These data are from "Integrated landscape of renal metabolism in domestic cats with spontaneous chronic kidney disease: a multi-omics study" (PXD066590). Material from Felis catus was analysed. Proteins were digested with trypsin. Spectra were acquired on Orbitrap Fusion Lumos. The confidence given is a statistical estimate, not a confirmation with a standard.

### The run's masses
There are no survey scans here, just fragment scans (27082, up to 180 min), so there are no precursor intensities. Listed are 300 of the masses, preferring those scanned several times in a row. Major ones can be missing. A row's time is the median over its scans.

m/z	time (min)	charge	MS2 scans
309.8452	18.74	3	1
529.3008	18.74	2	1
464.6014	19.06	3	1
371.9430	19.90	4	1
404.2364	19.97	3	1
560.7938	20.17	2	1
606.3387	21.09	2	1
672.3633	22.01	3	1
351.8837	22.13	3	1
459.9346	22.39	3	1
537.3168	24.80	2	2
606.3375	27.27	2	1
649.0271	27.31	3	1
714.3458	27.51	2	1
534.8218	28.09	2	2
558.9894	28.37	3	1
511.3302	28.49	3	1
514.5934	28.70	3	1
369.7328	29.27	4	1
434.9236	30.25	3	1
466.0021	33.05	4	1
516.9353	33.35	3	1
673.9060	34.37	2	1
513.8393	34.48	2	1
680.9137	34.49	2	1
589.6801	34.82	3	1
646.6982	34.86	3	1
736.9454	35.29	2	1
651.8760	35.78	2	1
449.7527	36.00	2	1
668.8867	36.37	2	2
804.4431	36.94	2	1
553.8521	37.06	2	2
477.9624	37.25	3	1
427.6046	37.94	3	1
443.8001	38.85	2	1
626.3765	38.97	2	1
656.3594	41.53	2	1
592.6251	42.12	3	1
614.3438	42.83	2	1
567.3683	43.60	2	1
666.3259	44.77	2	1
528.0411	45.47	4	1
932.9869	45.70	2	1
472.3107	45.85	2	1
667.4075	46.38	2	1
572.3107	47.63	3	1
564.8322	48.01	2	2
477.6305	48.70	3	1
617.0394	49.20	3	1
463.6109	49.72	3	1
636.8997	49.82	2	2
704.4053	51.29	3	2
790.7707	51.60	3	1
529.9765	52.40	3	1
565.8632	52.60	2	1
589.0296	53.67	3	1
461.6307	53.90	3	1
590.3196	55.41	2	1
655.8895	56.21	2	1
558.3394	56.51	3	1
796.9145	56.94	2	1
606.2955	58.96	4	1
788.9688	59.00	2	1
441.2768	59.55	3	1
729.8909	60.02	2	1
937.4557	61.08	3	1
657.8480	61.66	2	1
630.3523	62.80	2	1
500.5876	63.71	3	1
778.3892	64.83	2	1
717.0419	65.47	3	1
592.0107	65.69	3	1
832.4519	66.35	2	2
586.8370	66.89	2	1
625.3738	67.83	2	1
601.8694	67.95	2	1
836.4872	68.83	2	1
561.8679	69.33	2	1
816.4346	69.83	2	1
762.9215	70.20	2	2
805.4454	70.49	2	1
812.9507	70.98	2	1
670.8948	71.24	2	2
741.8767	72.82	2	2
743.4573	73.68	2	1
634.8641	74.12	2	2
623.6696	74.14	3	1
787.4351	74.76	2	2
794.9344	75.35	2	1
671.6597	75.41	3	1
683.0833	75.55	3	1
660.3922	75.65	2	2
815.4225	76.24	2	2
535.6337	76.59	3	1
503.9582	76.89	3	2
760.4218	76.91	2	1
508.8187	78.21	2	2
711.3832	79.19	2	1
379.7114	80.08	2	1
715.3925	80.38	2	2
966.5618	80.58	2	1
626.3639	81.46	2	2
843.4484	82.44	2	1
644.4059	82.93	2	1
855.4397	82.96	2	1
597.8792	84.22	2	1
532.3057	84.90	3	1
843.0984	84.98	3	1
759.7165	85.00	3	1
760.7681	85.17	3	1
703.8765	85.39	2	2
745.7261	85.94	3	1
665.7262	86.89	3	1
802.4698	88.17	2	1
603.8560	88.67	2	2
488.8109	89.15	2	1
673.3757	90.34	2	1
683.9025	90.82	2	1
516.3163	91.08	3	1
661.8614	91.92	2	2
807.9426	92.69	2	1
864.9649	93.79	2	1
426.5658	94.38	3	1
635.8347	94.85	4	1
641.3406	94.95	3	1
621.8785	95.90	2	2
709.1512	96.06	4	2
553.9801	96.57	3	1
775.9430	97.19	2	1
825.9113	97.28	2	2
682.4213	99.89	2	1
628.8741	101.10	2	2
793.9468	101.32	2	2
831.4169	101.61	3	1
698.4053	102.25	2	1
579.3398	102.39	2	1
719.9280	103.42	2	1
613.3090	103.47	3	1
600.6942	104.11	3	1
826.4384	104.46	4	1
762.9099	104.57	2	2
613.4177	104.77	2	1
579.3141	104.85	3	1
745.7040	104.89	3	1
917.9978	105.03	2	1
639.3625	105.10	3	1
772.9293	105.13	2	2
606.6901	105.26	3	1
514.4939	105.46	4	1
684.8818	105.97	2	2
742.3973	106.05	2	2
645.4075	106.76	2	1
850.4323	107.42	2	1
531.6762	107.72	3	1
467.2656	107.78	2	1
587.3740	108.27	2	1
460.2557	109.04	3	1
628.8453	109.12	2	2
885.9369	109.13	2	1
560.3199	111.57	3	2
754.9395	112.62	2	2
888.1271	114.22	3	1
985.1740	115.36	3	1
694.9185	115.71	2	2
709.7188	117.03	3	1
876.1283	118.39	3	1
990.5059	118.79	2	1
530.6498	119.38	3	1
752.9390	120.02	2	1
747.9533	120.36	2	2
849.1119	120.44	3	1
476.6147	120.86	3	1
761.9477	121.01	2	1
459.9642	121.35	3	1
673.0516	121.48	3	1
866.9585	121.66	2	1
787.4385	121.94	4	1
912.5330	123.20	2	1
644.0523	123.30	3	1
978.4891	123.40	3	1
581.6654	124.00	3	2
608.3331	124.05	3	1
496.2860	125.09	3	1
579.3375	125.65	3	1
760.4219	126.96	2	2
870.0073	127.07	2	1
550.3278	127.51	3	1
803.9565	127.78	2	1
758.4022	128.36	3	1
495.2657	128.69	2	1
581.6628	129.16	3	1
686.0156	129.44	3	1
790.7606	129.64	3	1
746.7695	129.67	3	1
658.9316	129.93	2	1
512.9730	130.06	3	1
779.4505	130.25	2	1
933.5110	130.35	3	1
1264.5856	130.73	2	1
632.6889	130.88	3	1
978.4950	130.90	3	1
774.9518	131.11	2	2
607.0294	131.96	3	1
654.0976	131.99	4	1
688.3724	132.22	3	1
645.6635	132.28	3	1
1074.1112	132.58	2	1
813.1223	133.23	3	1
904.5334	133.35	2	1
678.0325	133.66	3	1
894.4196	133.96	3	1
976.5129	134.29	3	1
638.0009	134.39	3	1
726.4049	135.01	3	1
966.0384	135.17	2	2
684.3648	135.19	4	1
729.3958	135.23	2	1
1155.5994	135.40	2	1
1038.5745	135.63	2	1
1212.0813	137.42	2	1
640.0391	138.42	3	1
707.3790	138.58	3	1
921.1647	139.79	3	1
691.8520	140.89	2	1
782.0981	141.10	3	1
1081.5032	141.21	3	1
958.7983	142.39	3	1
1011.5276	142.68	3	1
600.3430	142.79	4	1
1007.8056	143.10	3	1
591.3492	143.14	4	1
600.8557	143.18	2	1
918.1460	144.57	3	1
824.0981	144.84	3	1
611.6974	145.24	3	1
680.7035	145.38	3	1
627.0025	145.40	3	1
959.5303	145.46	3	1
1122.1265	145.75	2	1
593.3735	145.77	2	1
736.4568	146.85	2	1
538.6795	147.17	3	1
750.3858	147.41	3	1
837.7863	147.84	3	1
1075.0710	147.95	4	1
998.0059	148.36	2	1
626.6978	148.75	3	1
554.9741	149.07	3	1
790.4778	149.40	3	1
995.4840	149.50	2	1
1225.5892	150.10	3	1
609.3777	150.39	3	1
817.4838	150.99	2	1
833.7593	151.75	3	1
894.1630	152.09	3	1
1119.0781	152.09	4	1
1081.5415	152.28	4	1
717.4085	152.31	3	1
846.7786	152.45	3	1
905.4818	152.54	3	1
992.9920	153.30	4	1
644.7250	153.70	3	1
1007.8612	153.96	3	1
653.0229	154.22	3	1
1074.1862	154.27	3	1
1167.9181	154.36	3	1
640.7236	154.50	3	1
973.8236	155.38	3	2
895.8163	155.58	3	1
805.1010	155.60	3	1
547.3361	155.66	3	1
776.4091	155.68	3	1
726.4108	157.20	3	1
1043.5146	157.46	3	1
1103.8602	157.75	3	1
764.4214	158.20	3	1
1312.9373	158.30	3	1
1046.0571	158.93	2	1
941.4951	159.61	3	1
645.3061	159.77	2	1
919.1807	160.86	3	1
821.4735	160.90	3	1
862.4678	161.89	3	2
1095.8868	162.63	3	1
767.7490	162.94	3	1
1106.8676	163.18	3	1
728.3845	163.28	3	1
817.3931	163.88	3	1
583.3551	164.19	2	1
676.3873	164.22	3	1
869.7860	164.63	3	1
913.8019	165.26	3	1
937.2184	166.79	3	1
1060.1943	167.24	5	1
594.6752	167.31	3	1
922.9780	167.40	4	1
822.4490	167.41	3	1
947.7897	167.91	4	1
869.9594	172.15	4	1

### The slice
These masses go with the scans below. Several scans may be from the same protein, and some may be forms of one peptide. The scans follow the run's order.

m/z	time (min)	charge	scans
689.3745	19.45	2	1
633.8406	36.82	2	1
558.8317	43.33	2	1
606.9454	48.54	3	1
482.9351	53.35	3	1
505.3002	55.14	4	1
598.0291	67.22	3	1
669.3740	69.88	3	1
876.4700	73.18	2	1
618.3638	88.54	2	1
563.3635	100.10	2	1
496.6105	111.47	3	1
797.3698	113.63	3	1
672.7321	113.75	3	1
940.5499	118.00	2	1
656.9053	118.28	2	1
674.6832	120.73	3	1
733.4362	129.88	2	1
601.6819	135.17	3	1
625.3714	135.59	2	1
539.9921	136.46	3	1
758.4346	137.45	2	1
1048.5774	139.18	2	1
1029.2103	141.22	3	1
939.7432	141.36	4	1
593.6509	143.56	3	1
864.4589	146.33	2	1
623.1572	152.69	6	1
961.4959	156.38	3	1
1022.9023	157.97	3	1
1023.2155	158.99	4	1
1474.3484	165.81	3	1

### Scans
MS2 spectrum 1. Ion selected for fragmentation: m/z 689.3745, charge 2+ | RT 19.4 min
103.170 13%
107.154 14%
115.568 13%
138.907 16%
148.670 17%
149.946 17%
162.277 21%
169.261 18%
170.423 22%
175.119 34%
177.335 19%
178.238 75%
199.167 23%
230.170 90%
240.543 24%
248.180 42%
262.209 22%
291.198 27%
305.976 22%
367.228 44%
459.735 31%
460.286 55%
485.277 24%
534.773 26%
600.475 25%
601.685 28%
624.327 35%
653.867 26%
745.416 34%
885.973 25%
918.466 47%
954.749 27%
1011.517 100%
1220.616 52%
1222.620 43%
Proposed sequence: [TMT6plex]-HHEAVDSVVR
Chance of being right: 0.90
Peak annotations:
ion	m/z
y1	175.119
y4	460.286
y7	745.416
y9	1011.517
b1	367.228
b6	918.466
b6^2	459.735
cleaved tag	230.170

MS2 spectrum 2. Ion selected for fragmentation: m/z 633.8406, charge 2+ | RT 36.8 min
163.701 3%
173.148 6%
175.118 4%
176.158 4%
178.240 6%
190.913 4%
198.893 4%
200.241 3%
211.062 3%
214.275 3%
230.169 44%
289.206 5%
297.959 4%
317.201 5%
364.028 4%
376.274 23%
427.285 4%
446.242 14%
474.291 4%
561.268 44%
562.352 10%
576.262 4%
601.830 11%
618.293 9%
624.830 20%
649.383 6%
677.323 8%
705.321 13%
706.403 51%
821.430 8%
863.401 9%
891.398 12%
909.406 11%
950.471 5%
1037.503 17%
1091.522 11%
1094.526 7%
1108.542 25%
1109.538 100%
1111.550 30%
Proposed sequence: [TMT6plex]-SEDGSWK[TMT6plex]
Chance of being right: 0.99
Peak annotations:
ion	m/z
y1	376.274
y2	562.352
y3	649.383
y4	706.403
y5	821.430
y6	950.471
b1	317.201
b2	446.242
b3	561.268
b4	618.293
b5	705.321
b6	891.398
a1	289.206
a5	677.323
a6	863.401
p-H2O^2	624.830
cleaved tag	230.169

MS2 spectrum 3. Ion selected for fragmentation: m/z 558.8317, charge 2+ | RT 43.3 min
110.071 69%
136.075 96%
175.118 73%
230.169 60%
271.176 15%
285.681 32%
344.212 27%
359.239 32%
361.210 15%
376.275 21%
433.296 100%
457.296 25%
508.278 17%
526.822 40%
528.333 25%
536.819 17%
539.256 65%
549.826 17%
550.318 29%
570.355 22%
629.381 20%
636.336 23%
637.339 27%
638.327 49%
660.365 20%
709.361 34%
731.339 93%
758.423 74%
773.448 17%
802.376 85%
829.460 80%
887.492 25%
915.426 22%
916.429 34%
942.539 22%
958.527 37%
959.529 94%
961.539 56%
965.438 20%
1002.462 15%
Proposed sequence: [TMT6plex]-NLATEALR
Chance of being right: 0.99
Peak annotations:
ion	m/z
y1	175.118
y3	359.239
y6	660.365
y7	773.448
b1	344.212
b2	457.296
b3	528.333
b4	629.381
b5	758.423
b6	829.460
b7	942.539
y2-NH3	271.176
p-H2O^2	549.826
p-NH3^2	550.318
cleaved tag	230.169

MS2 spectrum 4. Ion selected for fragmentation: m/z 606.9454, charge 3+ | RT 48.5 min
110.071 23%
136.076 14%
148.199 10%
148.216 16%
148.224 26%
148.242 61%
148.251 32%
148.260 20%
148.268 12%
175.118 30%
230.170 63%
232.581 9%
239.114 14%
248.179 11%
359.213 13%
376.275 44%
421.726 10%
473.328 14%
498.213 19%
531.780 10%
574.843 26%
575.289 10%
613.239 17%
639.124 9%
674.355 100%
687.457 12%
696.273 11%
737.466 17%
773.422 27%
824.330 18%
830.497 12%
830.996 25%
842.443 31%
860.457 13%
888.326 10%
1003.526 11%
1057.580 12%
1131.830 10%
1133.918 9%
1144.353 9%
Proposed sequence: [TMT6plex]-LESDVSAQM[Oxidation]DYC[Carbamidomethyl]R
Chance of being right: 0.98
Peak annotations:
ion	m/z
y1	175.118
y3	498.213
y4	613.239
y6	888.326
b4	674.355
b5	773.422
b6	860.457
y5-CH4SO	696.273
y6-CH4SO	824.330
b6-H2O	842.443
Imm-Y	136.076
cleaved tag	230.170

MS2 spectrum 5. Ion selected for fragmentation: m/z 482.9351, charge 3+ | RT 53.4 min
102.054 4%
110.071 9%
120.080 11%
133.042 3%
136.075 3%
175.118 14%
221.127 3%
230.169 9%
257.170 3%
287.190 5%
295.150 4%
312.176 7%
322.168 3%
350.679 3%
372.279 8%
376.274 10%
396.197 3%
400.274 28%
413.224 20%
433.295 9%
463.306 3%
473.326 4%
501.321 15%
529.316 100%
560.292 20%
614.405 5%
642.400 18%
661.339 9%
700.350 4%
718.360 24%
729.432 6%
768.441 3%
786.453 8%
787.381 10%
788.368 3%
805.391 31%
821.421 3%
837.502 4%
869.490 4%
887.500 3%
Proposed sequence: [TMT6plex]-GLEISGTFTHR
Chance of being right: 0.99
Peak annotations:
ion	m/z
y1	175.118
y2	312.176
y3	413.224
y4	560.292
y5	661.339
y6	718.360
y7	805.391
b1	287.190
b2	400.274
b3	529.316
b4	642.400
b5	729.432
b6	786.453
b7	887.500
y2-NH3	295.150
y3-NH3	396.197
y5-H2O^2	322.168
y6-H2O	700.350
y6-H2O^2	350.679
y7-H2O	787.381
y7-NH3	788.368
b6-H2O	768.441
b7-H2O	869.490
a2	372.279
a3	501.321
a4	614.405
Imm-E	102.054
Imm-H	110.071
Imm-F	120.080
cleaved tag	230.169

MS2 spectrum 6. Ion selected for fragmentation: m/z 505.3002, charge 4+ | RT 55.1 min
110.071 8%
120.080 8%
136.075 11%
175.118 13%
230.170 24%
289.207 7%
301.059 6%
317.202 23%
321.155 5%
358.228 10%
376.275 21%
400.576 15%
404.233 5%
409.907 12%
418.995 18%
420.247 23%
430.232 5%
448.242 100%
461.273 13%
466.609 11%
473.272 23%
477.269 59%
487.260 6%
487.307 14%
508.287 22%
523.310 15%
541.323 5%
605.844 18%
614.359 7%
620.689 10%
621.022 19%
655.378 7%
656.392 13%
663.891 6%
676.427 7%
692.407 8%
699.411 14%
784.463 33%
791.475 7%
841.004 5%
Proposed sequence: [TMT6plex]-EK[TMT6plex]RPEEVALGLYR
Chance of being right: 0.99
Peak annotations:
ion	m/z
y1	175.118
y4	508.287
y6	692.407
y7	791.475
b6^2	614.359
b6^3	409.907
b7^2	663.891
b8^2	699.411
b8^3	466.609
b10^2	784.463
b10^3	523.310
b11^2	841.004
y2-NH3	321.155
b5-NH3^2	541.323
b6-NH3^2	605.844
b7-NH3^2	655.378
Imm-Y	136.075
cleaved tag	230.170

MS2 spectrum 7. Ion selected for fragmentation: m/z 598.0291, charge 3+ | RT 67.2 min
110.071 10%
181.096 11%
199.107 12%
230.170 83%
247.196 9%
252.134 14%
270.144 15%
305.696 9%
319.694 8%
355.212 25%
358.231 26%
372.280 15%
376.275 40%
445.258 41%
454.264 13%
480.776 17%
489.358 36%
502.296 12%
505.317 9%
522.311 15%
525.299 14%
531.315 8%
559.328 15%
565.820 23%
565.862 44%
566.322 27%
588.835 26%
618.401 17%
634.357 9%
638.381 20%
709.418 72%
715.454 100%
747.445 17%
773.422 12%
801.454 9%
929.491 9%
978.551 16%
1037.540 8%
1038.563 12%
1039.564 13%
Proposed sequence: [TMT6plex]-AHSLAPTAVPELK[TMT6plex]
Chance of being right: 0.99
Peak annotations:
ion	m/z
y1	376.275
y2	489.358
y3	618.401
y4	715.454
y4^2	358.231
b3	525.299
b4	638.381
b4^2	319.694
b5	709.418
b5^2	355.212
b7^2	454.264
b8	978.551
b7-H2O^2	445.258
b8-H2O^2	480.776
internal PT-H2O	181.096
internal PT	199.107
internal APT-H2O	252.134
internal APT	270.144
Imm-H	110.071
cleaved tag	230.170

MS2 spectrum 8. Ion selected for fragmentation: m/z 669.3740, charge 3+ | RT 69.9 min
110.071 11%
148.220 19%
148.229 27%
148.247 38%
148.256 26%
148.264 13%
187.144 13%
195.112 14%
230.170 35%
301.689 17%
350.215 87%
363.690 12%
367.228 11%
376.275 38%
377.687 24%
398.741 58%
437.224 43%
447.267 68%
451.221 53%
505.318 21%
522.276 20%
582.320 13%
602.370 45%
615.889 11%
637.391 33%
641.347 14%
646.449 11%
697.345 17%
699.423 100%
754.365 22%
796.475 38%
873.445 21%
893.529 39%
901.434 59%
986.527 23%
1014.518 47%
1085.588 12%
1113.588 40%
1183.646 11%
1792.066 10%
Proposed sequence: [TMT6plex]-HSQN[Deamidated]GFIVPPPPEK[TMT6plex]
Chance of being right: 0.99
Peak annotations:
ion	m/z
y1	376.275
y2	505.318
y3	602.370
y3^2	301.689
y4	699.423
y4^2	350.215
y5	796.475
y5^2	398.741
y6	893.529
y6^2	447.267
b1	367.228
b3	582.320
b4	697.345
b5	754.365
b5^2	377.687
b6	901.434
b6^2	451.221
b7	1014.518
b8	1113.588
a6	873.445
a7	986.527
a8	1085.588
internal PP	195.112
Imm-H	110.071
cleaved tag	230.170

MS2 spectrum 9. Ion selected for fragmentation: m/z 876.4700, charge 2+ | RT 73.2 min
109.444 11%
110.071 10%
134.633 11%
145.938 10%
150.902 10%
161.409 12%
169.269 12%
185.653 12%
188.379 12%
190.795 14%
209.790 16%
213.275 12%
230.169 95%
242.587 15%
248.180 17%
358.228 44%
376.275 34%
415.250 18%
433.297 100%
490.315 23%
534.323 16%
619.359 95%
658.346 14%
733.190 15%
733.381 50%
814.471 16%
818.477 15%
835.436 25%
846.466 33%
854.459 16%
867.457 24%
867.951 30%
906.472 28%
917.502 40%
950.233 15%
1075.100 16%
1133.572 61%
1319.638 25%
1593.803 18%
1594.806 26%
Proposed sequence: [TMT6plex]-QGFGNIATN[Deamidated]ADGK[TMT6plex]
Chance of being right: 0.99
Peak annotations:
ion	m/z
y1	376.275
y2	433.297
y4	619.359
y6	835.436
y7	906.472
b1	358.228
b2	415.250
b5	733.381
b6	846.466
b7	917.502
b9	1133.572
b11	1319.638
a3	534.323
p-H2O^2	867.457
p-NH3^2	867.951
cleaved tag	230.169

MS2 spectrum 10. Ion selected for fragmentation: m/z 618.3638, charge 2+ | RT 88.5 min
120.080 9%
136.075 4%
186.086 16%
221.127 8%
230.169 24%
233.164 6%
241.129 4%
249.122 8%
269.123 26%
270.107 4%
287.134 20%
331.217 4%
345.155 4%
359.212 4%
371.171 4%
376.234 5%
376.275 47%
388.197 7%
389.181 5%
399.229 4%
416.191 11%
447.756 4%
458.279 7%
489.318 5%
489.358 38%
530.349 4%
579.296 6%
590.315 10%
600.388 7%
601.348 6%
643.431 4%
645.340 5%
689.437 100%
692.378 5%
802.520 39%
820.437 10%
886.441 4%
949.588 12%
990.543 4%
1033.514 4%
Proposed sequence: ANTFIAELK[TMT6plex]
Chance of being right: 0.99
Peak annotations:
ion	m/z
y1	376.275
y2	489.358
y4	689.437
y5	802.520
y6	949.588
b2	186.086
b3	287.134
y3-H2O	600.388
b3-H2O	269.123
b3-NH3	270.107
b4-H2O	416.191
internal TF-CO	221.127
internal TF	249.122
Imm-F	120.080
cleaved tag	230.169

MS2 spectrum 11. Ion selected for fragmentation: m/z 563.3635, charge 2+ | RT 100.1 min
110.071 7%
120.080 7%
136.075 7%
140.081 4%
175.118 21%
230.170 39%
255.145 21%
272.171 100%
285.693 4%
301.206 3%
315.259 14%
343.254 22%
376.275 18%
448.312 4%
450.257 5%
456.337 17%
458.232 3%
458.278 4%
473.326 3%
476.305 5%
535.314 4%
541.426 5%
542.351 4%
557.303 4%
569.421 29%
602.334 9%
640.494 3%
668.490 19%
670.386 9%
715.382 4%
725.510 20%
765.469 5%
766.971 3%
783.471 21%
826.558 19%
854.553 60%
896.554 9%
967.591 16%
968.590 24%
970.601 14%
Proposed sequence: [TMT6plex]-ILLVGEPR
Chance of being right: 0.99
Peak annotations:
ion	m/z
y1	175.118
y2	272.171
y4	458.232
y5	557.303
y6	670.386
y7	783.471
b1	343.254
b2	456.337
b3	569.421
b4	668.490
b5	725.510
b6	854.553
y2-NH3	255.145
a1	315.259
a3	541.426
a4	640.494
a6	826.558
cleaved tag	230.170

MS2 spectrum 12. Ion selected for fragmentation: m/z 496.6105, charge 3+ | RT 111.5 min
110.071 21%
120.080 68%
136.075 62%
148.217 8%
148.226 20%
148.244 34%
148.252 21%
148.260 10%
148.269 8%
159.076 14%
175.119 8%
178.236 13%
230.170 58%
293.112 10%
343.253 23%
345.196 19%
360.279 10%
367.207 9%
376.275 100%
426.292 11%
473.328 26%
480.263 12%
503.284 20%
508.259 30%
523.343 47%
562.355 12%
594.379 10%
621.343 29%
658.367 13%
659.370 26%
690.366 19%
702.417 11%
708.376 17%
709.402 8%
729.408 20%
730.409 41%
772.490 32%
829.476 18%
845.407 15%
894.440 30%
Proposed sequence: [TMT6plex]-DYLSADAFK[TMT6plex]
Chance of being right: 0.99
Peak annotations:
ion	m/z
y1	376.275
y2	523.343
y3	594.379
y4	709.402
b1	345.196
b2	508.259
b3	621.343
b4	708.376
b6	894.440
b4-H2O	690.366
a2	480.263
internal SA	159.076
Imm-F	120.080
Imm-Y	136.075
cleaved tag	230.170

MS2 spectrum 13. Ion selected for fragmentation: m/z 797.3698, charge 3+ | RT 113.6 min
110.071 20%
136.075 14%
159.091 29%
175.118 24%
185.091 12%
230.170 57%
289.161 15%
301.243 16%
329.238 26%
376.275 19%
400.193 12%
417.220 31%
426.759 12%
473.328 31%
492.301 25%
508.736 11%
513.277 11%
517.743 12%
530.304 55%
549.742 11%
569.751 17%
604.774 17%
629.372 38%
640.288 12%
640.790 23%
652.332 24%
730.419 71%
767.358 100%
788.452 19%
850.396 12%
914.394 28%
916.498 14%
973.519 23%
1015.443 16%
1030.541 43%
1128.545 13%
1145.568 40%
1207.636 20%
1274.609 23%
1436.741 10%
Proposed sequence: [TMT6plex]-VYC[Carbamidomethyl]DM[Oxidation]TTEN[Deamidated]GGWTVIQNR
Chance of being right: 0.99
Peak annotations:
ion	m/z
y1	175.118
y2	289.161
y3	417.220
y4	530.304
y5	629.372
y6	730.419
y7	916.498
y8	973.519
y9	1030.541
y10	1145.568
y11	1274.609
b1	329.238
b2	492.301
b3	652.332
b4	767.358
b5	914.394
b6	1015.443
y3-NH3	400.193
y4-NH3	513.277
y10-NH3	1128.545
b5-CH4SO	850.396
a1	301.243
Imm-Y	136.075
Imm-W	159.091
cleaved tag	230.170

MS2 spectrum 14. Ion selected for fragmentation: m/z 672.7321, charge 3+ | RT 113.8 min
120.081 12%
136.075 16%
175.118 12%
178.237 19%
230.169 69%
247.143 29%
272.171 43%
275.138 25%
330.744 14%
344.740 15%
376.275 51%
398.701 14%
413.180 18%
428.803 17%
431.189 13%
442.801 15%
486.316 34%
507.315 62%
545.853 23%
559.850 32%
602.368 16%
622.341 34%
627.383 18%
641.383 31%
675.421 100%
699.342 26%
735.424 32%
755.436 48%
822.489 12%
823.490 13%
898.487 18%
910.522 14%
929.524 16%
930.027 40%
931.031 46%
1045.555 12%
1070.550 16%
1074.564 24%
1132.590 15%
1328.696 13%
Proposed sequence: [TMT6plex]-TK[TMT6plex]PVSFYLDMK[TMT6plex]
Chance of being right: 0.99
Peak annotations:
ion	m/z
y1	376.275
y2	507.315
y3	622.341
y4	735.424
y5	898.487
y6	1045.555
y7	1132.590
y9	1328.696
b2^2	344.740
b4^2	442.801
b5^2	486.316
b6^2	559.850
b7^2	641.383
b9^2	755.436
Imm-F	120.081
Imm-Y	136.075
cleaved tag	230.169

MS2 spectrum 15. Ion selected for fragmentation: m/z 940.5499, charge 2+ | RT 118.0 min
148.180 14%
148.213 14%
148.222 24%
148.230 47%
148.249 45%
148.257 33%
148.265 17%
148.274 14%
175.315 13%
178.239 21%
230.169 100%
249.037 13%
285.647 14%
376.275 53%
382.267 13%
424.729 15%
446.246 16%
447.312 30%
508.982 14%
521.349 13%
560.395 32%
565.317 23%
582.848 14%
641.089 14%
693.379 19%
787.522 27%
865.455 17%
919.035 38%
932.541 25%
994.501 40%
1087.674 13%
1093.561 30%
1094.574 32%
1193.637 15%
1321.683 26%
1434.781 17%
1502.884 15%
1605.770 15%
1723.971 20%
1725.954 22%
Proposed sequence: [TMT6plex]-TFSQTAEVVQLAK[TMT6plex]
Chance of being right: 0.99
Peak annotations:
ion	m/z
y1	376.275
y2	447.312
y3	560.395
y5	787.522
b3	565.317
b4	693.379
b6	865.455
b7	994.501
b8	1093.561
cleaved tag	230.169

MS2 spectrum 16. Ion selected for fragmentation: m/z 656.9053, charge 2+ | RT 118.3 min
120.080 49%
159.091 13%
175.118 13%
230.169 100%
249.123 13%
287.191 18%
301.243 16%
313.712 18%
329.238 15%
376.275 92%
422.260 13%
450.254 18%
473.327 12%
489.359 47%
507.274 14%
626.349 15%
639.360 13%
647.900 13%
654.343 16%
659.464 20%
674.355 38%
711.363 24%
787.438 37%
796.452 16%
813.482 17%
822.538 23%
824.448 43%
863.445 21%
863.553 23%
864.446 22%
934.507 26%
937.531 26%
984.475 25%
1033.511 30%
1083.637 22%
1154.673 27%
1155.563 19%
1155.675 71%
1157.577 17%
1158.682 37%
Proposed sequence: [TMT6plex]-GYGFGLIK[TMT6plex]
Chance of being right: 0.99
Peak annotations:
ion	m/z
y1	376.275
y2	489.359
y4	659.464
y6	863.553
b1	287.191
b2	450.254
b3	507.274
b4	654.343
b5	711.363
b6	824.448
b7	937.531
a2	422.260
a4	626.349
a6	796.452
p-H2O^2	647.900
Imm-F	120.080
cleaved tag	230.169

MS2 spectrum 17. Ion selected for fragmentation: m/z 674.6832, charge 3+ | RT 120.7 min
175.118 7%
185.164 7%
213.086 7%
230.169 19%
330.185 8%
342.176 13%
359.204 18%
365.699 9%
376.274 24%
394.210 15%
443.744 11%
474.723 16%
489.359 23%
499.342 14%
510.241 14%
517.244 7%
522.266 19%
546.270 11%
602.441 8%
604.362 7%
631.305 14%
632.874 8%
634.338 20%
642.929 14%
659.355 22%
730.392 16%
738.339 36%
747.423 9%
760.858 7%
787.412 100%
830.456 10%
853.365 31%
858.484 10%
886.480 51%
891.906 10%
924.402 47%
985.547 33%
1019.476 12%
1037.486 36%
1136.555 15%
Proposed sequence: [TMT6plex]-NDSLAGVVIADSEYPSR
Chance of being right: 0.99
Peak annotations:
ion	m/z
y1	175.118
y3	359.204
y4	522.266
y6	738.339
y7	853.365
y8	924.402
y9	1037.486
y10	1136.555
b3	546.270
b4	659.355
b5	730.392
b6	787.412
b7	886.480
b8	985.547
y3-NH3	342.176
y9-H2O	1019.476
y9-H2O^2	510.241
a7	858.484
cleaved tag	230.169

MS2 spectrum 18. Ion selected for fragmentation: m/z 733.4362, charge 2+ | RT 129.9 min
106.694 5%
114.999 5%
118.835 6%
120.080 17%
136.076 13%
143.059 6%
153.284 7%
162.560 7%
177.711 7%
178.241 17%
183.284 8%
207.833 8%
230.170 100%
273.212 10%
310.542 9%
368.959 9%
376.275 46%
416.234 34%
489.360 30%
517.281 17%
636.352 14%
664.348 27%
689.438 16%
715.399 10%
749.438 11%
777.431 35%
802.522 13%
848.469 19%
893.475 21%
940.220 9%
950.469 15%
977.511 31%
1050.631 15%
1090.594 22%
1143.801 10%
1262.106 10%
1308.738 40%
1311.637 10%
Against scan 10, the neutral mass is about 230.14 Da heavier. The peaks in common include that scan's y1, y2, y4 and y5. Shifted by that mass: scan 10's b2 to 416.234, b3 to 517.281.
Proposed sequence: [TMT6plex]-AN[Deamidated]TFIAELK[TMT6plex]
Chance of being right: 0.98
Peak annotations:
ion	m/z
y1	376.275
y2	489.360
y4	689.438
y5	802.522
y7	1050.631
b2	416.234
b3	517.281
b4	664.348
b5	777.431
b6	848.469
b7	977.511
b8	1090.594
a1	273.212
a4	636.352
a5	749.438
Imm-F	120.080
cleaved tag	230.170

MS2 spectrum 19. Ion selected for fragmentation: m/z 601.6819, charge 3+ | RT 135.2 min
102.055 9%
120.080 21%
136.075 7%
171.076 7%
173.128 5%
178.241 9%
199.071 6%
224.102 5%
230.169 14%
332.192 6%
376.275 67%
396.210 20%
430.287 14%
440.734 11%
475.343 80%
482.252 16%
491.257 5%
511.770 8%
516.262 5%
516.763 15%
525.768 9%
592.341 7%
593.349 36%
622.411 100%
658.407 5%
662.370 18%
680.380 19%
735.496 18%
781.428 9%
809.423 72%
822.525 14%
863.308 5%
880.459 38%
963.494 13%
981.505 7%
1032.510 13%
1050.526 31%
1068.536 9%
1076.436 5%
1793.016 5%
Proposed sequence: [TMT6plex]-TVYSEATSLFVK[TMT6plex]
Chance of being right: 0.99
Peak annotations:
ion	m/z
y1	376.275
y2	475.343
y3	622.411
y4	735.496
y5	822.525
b2	430.287
b3	593.349
b4	680.380
b5	809.423
b6	880.459
b7	981.505
b8	1068.536
b4-H2O	662.370
b7-H2O	963.494
b8-H2O	1050.526
a5	781.428
Imm-E	102.055
Imm-F	120.080
Imm-Y	136.075
cleaved tag	230.169

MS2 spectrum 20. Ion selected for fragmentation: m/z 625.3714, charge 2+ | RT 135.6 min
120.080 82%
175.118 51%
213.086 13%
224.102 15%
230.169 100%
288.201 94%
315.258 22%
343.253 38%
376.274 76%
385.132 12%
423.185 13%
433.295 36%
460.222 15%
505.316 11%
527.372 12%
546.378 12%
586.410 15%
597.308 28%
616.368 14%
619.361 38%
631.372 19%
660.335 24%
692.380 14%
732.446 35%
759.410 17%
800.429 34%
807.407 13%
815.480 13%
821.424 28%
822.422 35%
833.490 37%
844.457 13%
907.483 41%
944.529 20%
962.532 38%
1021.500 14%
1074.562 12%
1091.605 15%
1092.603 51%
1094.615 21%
Proposed sequence: [TMT6plex]-IFELTELR
Chance of being right: 0.99
Peak annotations:
ion	m/z
y1	175.118
y2	288.201
y5	631.372
y7	907.483
b1	343.253
b3	619.361
b4	732.446
b5	833.490
b6	962.532
b5-H2O	815.480
b6-H2O	944.529
a1	315.258
p-H2O^2	616.368
Imm-F	120.080
cleaved tag	230.169

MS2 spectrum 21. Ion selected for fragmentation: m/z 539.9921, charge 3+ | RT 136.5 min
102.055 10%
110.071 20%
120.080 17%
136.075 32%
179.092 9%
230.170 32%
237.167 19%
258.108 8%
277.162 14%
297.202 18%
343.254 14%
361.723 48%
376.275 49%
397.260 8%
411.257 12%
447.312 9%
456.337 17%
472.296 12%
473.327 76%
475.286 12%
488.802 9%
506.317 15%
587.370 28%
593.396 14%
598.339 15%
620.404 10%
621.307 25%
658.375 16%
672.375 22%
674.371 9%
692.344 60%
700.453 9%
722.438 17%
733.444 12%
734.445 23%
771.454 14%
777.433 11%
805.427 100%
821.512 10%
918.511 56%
Proposed sequence: [TMT6plex]-EFDALLINPK[TMT6plex]
Chance of being right: 0.99
Peak annotations:
ion	m/z
y1	376.275
y2	473.327
y2^2	237.167
y3	587.370
y4	700.453
b3	621.307
b4	692.344
b5	805.427
b6	918.511
a5	777.433
Imm-E	102.055
Imm-F	120.080
cleaved tag	230.170

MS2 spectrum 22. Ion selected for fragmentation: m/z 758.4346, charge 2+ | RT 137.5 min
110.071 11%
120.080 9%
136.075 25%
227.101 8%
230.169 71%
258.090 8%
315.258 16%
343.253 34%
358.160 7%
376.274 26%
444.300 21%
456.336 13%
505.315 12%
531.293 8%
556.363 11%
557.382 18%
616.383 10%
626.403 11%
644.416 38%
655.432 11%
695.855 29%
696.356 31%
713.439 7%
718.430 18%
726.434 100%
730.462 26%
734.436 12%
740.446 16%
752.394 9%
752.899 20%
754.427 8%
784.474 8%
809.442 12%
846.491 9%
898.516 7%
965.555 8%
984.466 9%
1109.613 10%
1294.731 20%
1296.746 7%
Proposed sequence: [TMT6plex]-LLFDQFM[Oxidation]K[TMT6plex]
Chance of being right: 0.99
Peak annotations:
ion	m/z
y1	376.274
b1	343.253
b2	456.336
b4	718.430
b5	846.491
y4-CH4SO	734.436
y7-CH4SO	1109.613
a1	315.258
p-CH4SO^2	726.434
Imm-F	120.080
cleaved tag	230.169

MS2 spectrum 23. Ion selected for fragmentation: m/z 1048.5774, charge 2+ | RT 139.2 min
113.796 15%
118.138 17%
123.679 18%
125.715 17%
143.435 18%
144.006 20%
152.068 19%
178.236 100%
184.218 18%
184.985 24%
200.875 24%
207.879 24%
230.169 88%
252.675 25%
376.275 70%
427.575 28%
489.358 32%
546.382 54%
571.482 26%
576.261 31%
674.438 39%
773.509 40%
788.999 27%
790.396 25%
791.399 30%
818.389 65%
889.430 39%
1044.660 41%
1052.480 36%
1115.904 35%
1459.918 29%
Proposed sequence: [TMT6plex]-EGC[Carbamidomethyl]LEAYTGIVQGLK[TMT6plex]
Chance of being right: 0.99
Peak annotations:
ion	m/z
y1	376.275
y2	489.358
y3	546.382
y4	674.438
y5	773.509
y8	1044.660
b3	576.261
b5	818.389
b6	889.430
b7	1052.480
a5	790.396
cleaved tag	230.169

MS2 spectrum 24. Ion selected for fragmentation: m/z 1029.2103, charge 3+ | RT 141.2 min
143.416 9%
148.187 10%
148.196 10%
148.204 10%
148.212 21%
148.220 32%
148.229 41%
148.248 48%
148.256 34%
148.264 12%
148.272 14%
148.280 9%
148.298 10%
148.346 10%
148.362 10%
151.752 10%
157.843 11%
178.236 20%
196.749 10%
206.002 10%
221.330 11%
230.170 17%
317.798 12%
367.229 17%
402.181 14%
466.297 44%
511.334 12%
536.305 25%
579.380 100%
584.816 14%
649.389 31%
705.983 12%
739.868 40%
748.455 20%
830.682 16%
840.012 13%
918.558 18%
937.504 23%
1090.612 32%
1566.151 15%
Proposed sequence: [TMT6plex]-HVIPM[Oxidation]NPNTNDLFSAVGDGIVLC[Carbamidomethyl]K[TMT6plex]
Chance of being right: 0.90
Peak annotations:
ion	m/z
y2	536.305
y3	649.389
y4	748.455
y6	918.558
y8	1090.612
b1	367.229
b2	466.297
b3	579.380
b6	937.504
b11^2	739.868
cleaved tag	230.170

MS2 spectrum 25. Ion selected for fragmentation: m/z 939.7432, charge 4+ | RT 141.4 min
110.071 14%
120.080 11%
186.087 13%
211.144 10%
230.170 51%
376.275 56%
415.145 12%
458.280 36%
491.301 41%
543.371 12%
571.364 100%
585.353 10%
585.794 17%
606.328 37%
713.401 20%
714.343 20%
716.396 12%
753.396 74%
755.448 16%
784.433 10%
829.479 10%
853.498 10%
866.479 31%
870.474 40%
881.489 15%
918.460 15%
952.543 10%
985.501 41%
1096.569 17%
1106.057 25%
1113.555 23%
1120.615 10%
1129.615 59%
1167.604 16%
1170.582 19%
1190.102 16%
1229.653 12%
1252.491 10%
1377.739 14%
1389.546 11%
Proposed sequence: [TMT6plex]-VELPSDDQGQEAPEEK[TMT6plex]PAPLATEIFDDK[TMT6plex]
Chance of being right: 0.99
Peak annotations:
ion	m/z
y1	376.275
y2	491.301
y3	606.328
y4	753.396
y5	866.479
y7	1096.569
y8	1167.604
y10	1377.739
y16^2	1129.615
y18^2	1229.653
b2	458.280
b3	571.364
b5	755.448
b6	870.474
b7	985.501
b8	1113.555
b9	1170.582
b16^2	1106.057
b18^2	1190.102
y16-H2O^2	1120.615
a3	543.371
internal QG	186.087
internal LP	211.144
internal PSDD	415.145
internal PEEK[TMT6plex]	713.401
internal PEEK[TMT6plex]PA	881.489
Imm-F	120.080
cleaved tag	230.170

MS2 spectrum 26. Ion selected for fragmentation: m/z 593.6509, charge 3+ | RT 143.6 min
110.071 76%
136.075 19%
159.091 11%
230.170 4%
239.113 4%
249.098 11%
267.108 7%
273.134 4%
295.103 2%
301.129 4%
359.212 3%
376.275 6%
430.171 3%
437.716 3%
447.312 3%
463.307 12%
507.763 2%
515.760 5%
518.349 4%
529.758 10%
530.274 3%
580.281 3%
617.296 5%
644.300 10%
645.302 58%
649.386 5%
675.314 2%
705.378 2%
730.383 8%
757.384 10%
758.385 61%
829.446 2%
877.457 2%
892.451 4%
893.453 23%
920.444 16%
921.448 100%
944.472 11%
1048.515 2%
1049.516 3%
Proposed sequence: [TMT6plex]-EEEIVDWWSK[TMT6plex]
Chance of being right: 0.90
Peak annotations:
ion	m/z
y1	376.275
y2	463.307
y3	649.386
b1	359.212
b3	617.296
b4	730.383
b5	829.446
b6	944.472
Imm-W	159.091
cleaved tag	230.170

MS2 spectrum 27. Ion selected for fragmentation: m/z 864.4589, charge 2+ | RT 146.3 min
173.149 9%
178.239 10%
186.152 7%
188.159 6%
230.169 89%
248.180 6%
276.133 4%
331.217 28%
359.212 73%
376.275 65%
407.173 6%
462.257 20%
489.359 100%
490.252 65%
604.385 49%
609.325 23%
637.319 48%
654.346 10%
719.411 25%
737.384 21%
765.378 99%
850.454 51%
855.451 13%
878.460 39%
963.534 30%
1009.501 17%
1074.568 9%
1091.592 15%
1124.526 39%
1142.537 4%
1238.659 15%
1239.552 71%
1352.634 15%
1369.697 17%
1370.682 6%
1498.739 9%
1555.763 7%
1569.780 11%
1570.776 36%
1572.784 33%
Proposed sequence: [TMT6plex]-EMFQIMDDIK[TMT6plex]
Chance of being right: 0.99
Peak annotations:
ion	m/z
y1	376.275
y2	489.359
y3	604.385
y4	719.411
y5	850.454
y6	963.534
y7	1091.592
y8	1238.659
y9	1369.697
b1	359.212
b2	490.252
b3	637.319
b4	765.378
b5	878.460
b6	1009.501
b7	1124.526
b8	1239.552
b9	1352.634
y7-NH3	1074.568
a1	331.217
a2	462.257
a3	609.325
a4	737.384
p-H2O^2	855.451
internal FQ	276.133
internal MFQ	407.173
cleaved tag	230.169

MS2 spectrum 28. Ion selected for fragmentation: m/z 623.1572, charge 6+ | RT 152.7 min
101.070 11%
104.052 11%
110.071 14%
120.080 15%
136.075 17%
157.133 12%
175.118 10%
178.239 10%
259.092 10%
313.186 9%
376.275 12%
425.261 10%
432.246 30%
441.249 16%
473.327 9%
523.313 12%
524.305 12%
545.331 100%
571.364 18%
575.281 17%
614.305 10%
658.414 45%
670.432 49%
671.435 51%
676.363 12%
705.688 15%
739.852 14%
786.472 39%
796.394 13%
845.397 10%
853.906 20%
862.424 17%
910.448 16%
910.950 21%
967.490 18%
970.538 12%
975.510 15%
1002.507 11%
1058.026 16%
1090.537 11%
Proposed sequence: [TMT6plex]-MALIQMGSVEEAIQALIDLHNHDLGENHHLR
Chance of being right: 0.99
Peak annotations:
ion	m/z
y1	175.118
y3	425.261
y5	676.363
y7	862.424
y8	975.510
y9	1090.537
y10^2	614.305
y12^2	739.852
y13^2	796.394
y14^2	853.906
y15^2	910.448
y17^2	1002.507
b2	432.246
b3	545.331
b4	658.414
b5	786.472
y7-NH3	845.397
y18-NH3^2	1058.026
internal EE	259.092
internal AIQ	313.186
Imm-Q	101.070
Imm-M	104.052
Imm-H	110.071
y15^2 13C	910.950

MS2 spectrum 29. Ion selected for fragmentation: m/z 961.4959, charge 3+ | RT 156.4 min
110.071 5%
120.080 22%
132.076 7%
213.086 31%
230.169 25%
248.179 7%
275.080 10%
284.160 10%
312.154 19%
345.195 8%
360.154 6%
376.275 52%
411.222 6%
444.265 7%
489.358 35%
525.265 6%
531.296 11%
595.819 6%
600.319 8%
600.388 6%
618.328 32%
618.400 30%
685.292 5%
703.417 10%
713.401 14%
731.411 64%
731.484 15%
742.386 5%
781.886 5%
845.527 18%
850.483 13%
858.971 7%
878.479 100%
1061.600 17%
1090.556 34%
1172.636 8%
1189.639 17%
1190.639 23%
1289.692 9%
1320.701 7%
Proposed sequence: [TMT6plex]-DVSSLFPDVVNC[Carbamidomethyl]MQTDNLELK[TMT6plex]
Chance of being right: 0.99
Peak annotations:
ion	m/z
y1	376.275
y2	489.358
y3	618.400
y4	731.484
y5	845.527
y7	1061.600
y9	1320.701
b1	345.195
b2	444.265
b3	531.296
b4	618.328
b5	731.411
b6	878.479
b8	1090.556
y3-H2O	600.388
y8-NH3	1172.636
b4-H2O	600.319
b5-H2O	713.401
a5	703.417
a6	850.483
internal PD	213.086
internal NC[Carbamidomethyl]	275.080
internal PDV	312.154
internal FPD	360.154
internal PDVV	411.222
internal PDVVN	525.265
internal PDVVNC[Carbamidomethyl]	685.292
Imm-F	120.080
cleaved tag	230.169

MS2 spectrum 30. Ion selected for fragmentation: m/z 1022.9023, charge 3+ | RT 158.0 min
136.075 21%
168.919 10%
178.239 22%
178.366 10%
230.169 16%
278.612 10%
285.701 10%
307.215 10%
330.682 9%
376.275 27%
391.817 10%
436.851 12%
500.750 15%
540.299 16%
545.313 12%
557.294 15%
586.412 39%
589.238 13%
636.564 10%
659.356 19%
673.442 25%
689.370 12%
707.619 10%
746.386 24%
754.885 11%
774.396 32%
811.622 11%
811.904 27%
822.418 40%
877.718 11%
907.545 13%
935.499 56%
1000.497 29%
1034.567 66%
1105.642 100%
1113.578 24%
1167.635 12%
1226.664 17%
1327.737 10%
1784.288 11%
Proposed sequence: [TMT6plex]-ESVNYLVSQQNMLLLPTSFSPLK[TMT6plex]
Chance of being right: 0.90
Peak annotations:
ion	m/z
y1	376.275
y3	586.412
y4	673.442
y6	907.545
y8	1105.642
b3	545.313
b4	659.356
b5	822.418
b6	935.499
b7	1034.567
Imm-Y	136.075
cleaved tag	230.169

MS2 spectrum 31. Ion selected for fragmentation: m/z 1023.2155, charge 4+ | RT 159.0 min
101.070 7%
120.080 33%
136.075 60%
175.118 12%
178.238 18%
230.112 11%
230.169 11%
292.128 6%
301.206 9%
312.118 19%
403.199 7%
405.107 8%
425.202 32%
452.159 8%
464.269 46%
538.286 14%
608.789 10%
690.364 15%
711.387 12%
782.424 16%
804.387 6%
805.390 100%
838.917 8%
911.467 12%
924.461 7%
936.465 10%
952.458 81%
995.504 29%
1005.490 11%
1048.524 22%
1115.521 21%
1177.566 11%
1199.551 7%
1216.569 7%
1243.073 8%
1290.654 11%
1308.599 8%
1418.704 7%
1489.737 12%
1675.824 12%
Proposed sequence: [TMT6plex]-AYPEDFYTQMMDEC[Carbamidomethyl]YQIWAQLEHEAGTQLHR
Chance of being right: 0.99
Peak annotations:
ion	m/z
y1	175.118
y6	711.387
y7	782.424
y8	911.467
y9	1048.524
y10	1177.566
y11	1290.654
y12	1418.704
y13	1489.737
y14	1675.824
b1	301.206
b2	464.269
b4	690.364
b5	805.390
b6	952.458
b7	1115.521
b8	1216.569
a6	924.461
internal TQ	230.112
internal YQ	292.128
internal DEC[Carbamidomethyl]	405.107
internal C[Carbamidomethyl]YQ	452.159
Imm-Q	101.070
Imm-F	120.080
Imm-Y	136.075
cleaved tag	230.169

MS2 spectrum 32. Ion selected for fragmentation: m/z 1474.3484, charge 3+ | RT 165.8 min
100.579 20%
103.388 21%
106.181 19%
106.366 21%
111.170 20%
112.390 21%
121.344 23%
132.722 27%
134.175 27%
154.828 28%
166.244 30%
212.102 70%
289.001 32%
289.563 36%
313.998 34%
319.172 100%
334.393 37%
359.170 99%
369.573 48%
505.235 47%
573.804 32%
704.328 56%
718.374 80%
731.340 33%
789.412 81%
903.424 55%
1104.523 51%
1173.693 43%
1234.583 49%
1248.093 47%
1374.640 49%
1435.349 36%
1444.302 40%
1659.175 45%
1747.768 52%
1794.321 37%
Proposed sequence: [TMT6plex]-SQC[Carbamidomethyl]LAWEELEDQLPNFLEELPDC[Carbamidomethyl]PC[Carbamidomethyl]TLAQAQADSGR at M+1
Chance of being right: 0.45
Runners-up: [TMT6plex]-SQC[Carbamidomethyl]LAWEELEDQLPN[Deamidated]FLEELPDC[Carbamidomethyl]PC[Carbamidomethyl]TLAQAQADSGR, 0.10
Peak annotations, assuming the first:
ion	m/z
y3	319.172
y5	505.235
y7	704.328
y9	903.424
y13	1374.640
b4	718.374
b5	789.412
b7	1104.523
internal PNF	359.170

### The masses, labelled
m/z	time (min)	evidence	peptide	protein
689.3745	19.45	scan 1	[TMT6plex]-HHEAVDSVVR	Receptor expression-enhancing protein 6 (A0ABI8A508)
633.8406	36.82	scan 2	[TMT6plex]-SEDGSWK[TMT6plex]	THEM4
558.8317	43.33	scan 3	[TMT6plex]-NLATEALR	Receptor expression-enhancing protein 6 (A0ABI8A508)
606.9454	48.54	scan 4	[TMT6plex]-LESDVSAQM[Oxidation]DYC[Carbamidomethyl]R	FGB
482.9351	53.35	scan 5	[TMT6plex]-GLEISGTFTHR	AP2B1
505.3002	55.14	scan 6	[TMT6plex]-EK[TMT6plex]RPEEVALGLYR	CCDC51
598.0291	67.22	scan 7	[TMT6plex]-AHSLAPTAVPELK[TMT6plex]	NMNAT3
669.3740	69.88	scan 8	[TMT6plex]-HSQN[Deamidated]GFIVPPPPEK[TMT6plex]	SNX1
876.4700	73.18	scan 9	[TMT6plex]-QGFGNIATN[Deamidated]ADGK[TMT6plex]	FGB
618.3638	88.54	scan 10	ANTFIAELK[TMT6plex]	MDH2
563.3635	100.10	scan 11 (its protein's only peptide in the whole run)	[TMT6plex]-ILLVGEPR	RHOT1 (rests on one peptide)
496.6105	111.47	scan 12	[TMT6plex]-DYLSADAFK[TMT6plex]	ERAP1
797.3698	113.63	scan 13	[TMT6plex]-VYC[Carbamidomethyl]DM[Oxidation]TTEN[Deamidated]GGWTVIQNR	FGB
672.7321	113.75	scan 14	[TMT6plex]-TK[TMT6plex]PVSFYLDMK[TMT6plex]	AGXT
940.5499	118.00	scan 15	[TMT6plex]-TFSQTAEVVQLAK[TMT6plex]	CCDC51
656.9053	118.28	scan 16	[TMT6plex]-GYGFGLIK[TMT6plex]	VDAC2
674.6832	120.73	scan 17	[TMT6plex]-NDSLAGVVIADSEYPSR	YKT6
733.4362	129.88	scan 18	[TMT6plex]-AN[Deamidated]TFIAELK[TMT6plex]	MDH2
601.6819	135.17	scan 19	[TMT6plex]-TVYSEATSLFVK[TMT6plex]	THEM4
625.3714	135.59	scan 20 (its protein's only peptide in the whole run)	[TMT6plex]-IFELTELR	HOMER1 (rests on one peptide)
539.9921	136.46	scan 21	[TMT6plex]-EFDALLINPK[TMT6plex]	GDA
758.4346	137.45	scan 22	[TMT6plex]-LLFDQFM[Oxidation]K[TMT6plex]	THEM4
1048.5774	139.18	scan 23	[TMT6plex]-EGC[Carbamidomethyl]LEAYTGIVQGLK[TMT6plex]	KPNB1
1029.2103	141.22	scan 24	[TMT6plex]-HVIPM[Oxidation]NPNTNDLFSAVGDGIVLC[Carbamidomethyl]K[TMT6plex]	LCP1
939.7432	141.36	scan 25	[TMT6plex]-VELPSDDQGQEAPEEK[TMT6plex]PAPLATEIFDDK[TMT6plex]	AKAP12
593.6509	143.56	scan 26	[TMT6plex]-EEEIVDWWSK[TMT6plex]	MYOF
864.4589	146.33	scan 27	[TMT6plex]-EMFQIMDDIK[TMT6plex]	AGXT
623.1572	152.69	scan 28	[TMT6plex]-MALIQMGSVEEAIQALIDLHNHDLGENHHLR	PTBP1
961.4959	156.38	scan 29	[TMT6plex]-DVSSLFPDVVNC[Carbamidomethyl]MQTDNLELK[TMT6plex]	AP2B1
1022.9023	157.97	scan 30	[TMT6plex]-ESVNYLVSQQNMLLLPTSFSPLK[TMT6plex]	NIPSNAP3B
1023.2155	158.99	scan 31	[TMT6plex]-AYPEDFYTQMMDEC[Carbamidomethyl]YQIWAQLEHEAGTQLHR	PIPOX
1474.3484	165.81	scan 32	[TMT6plex]-SQC[Carbamidomethyl]LAWEELEDQLPNFLEELPDC[Carbamidomethyl]PC[Carbamidomethyl]TLAQAQADSGR at M+1 (only a guess)	SUSD2, if the peptide is right

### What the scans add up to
- Scans 1 and 3: 2 peptides of Receptor expression-enhancing protein 6 (A0ABI8A508). These scans cover residues 131-138 and 262-271 of its 584 residues.
- Scans 2, 19 and 22: 3 peptides of Acyl-coenzyme A thioesterase THEM4 (THEM4, A0ABI7ZEE3). These scans cover residues 102-109, 111-117 and 263-274 of its 282 residues.
- Scans 4, 9 and 13: 3 peptides of Fibrinogen beta chain (FGB, A0ABI7Z0Z5). These scans cover residues 252-264, 308-325 and 341-353 of its 531 residues.
- Scans 5 and 29: 2 peptides of AP complex subunit beta (AP2B1, A0ABI7YT77). These scans cover residues 46-66 and 736-746 of its 951 residues.
- Scans 6 and 15: 2 peptides of Coiled-coil domain containing 51 (CCDC51, A0ABI8ALV5). These scans cover residues 67-79 and 350-362 of its 431 residues.
- Scans 14 and 27: 2 peptides of Alanine--glyoxylate aminotransferase (AGXT, P41689). These scans cover residues 74-83 and 257-267 of its 414 residues.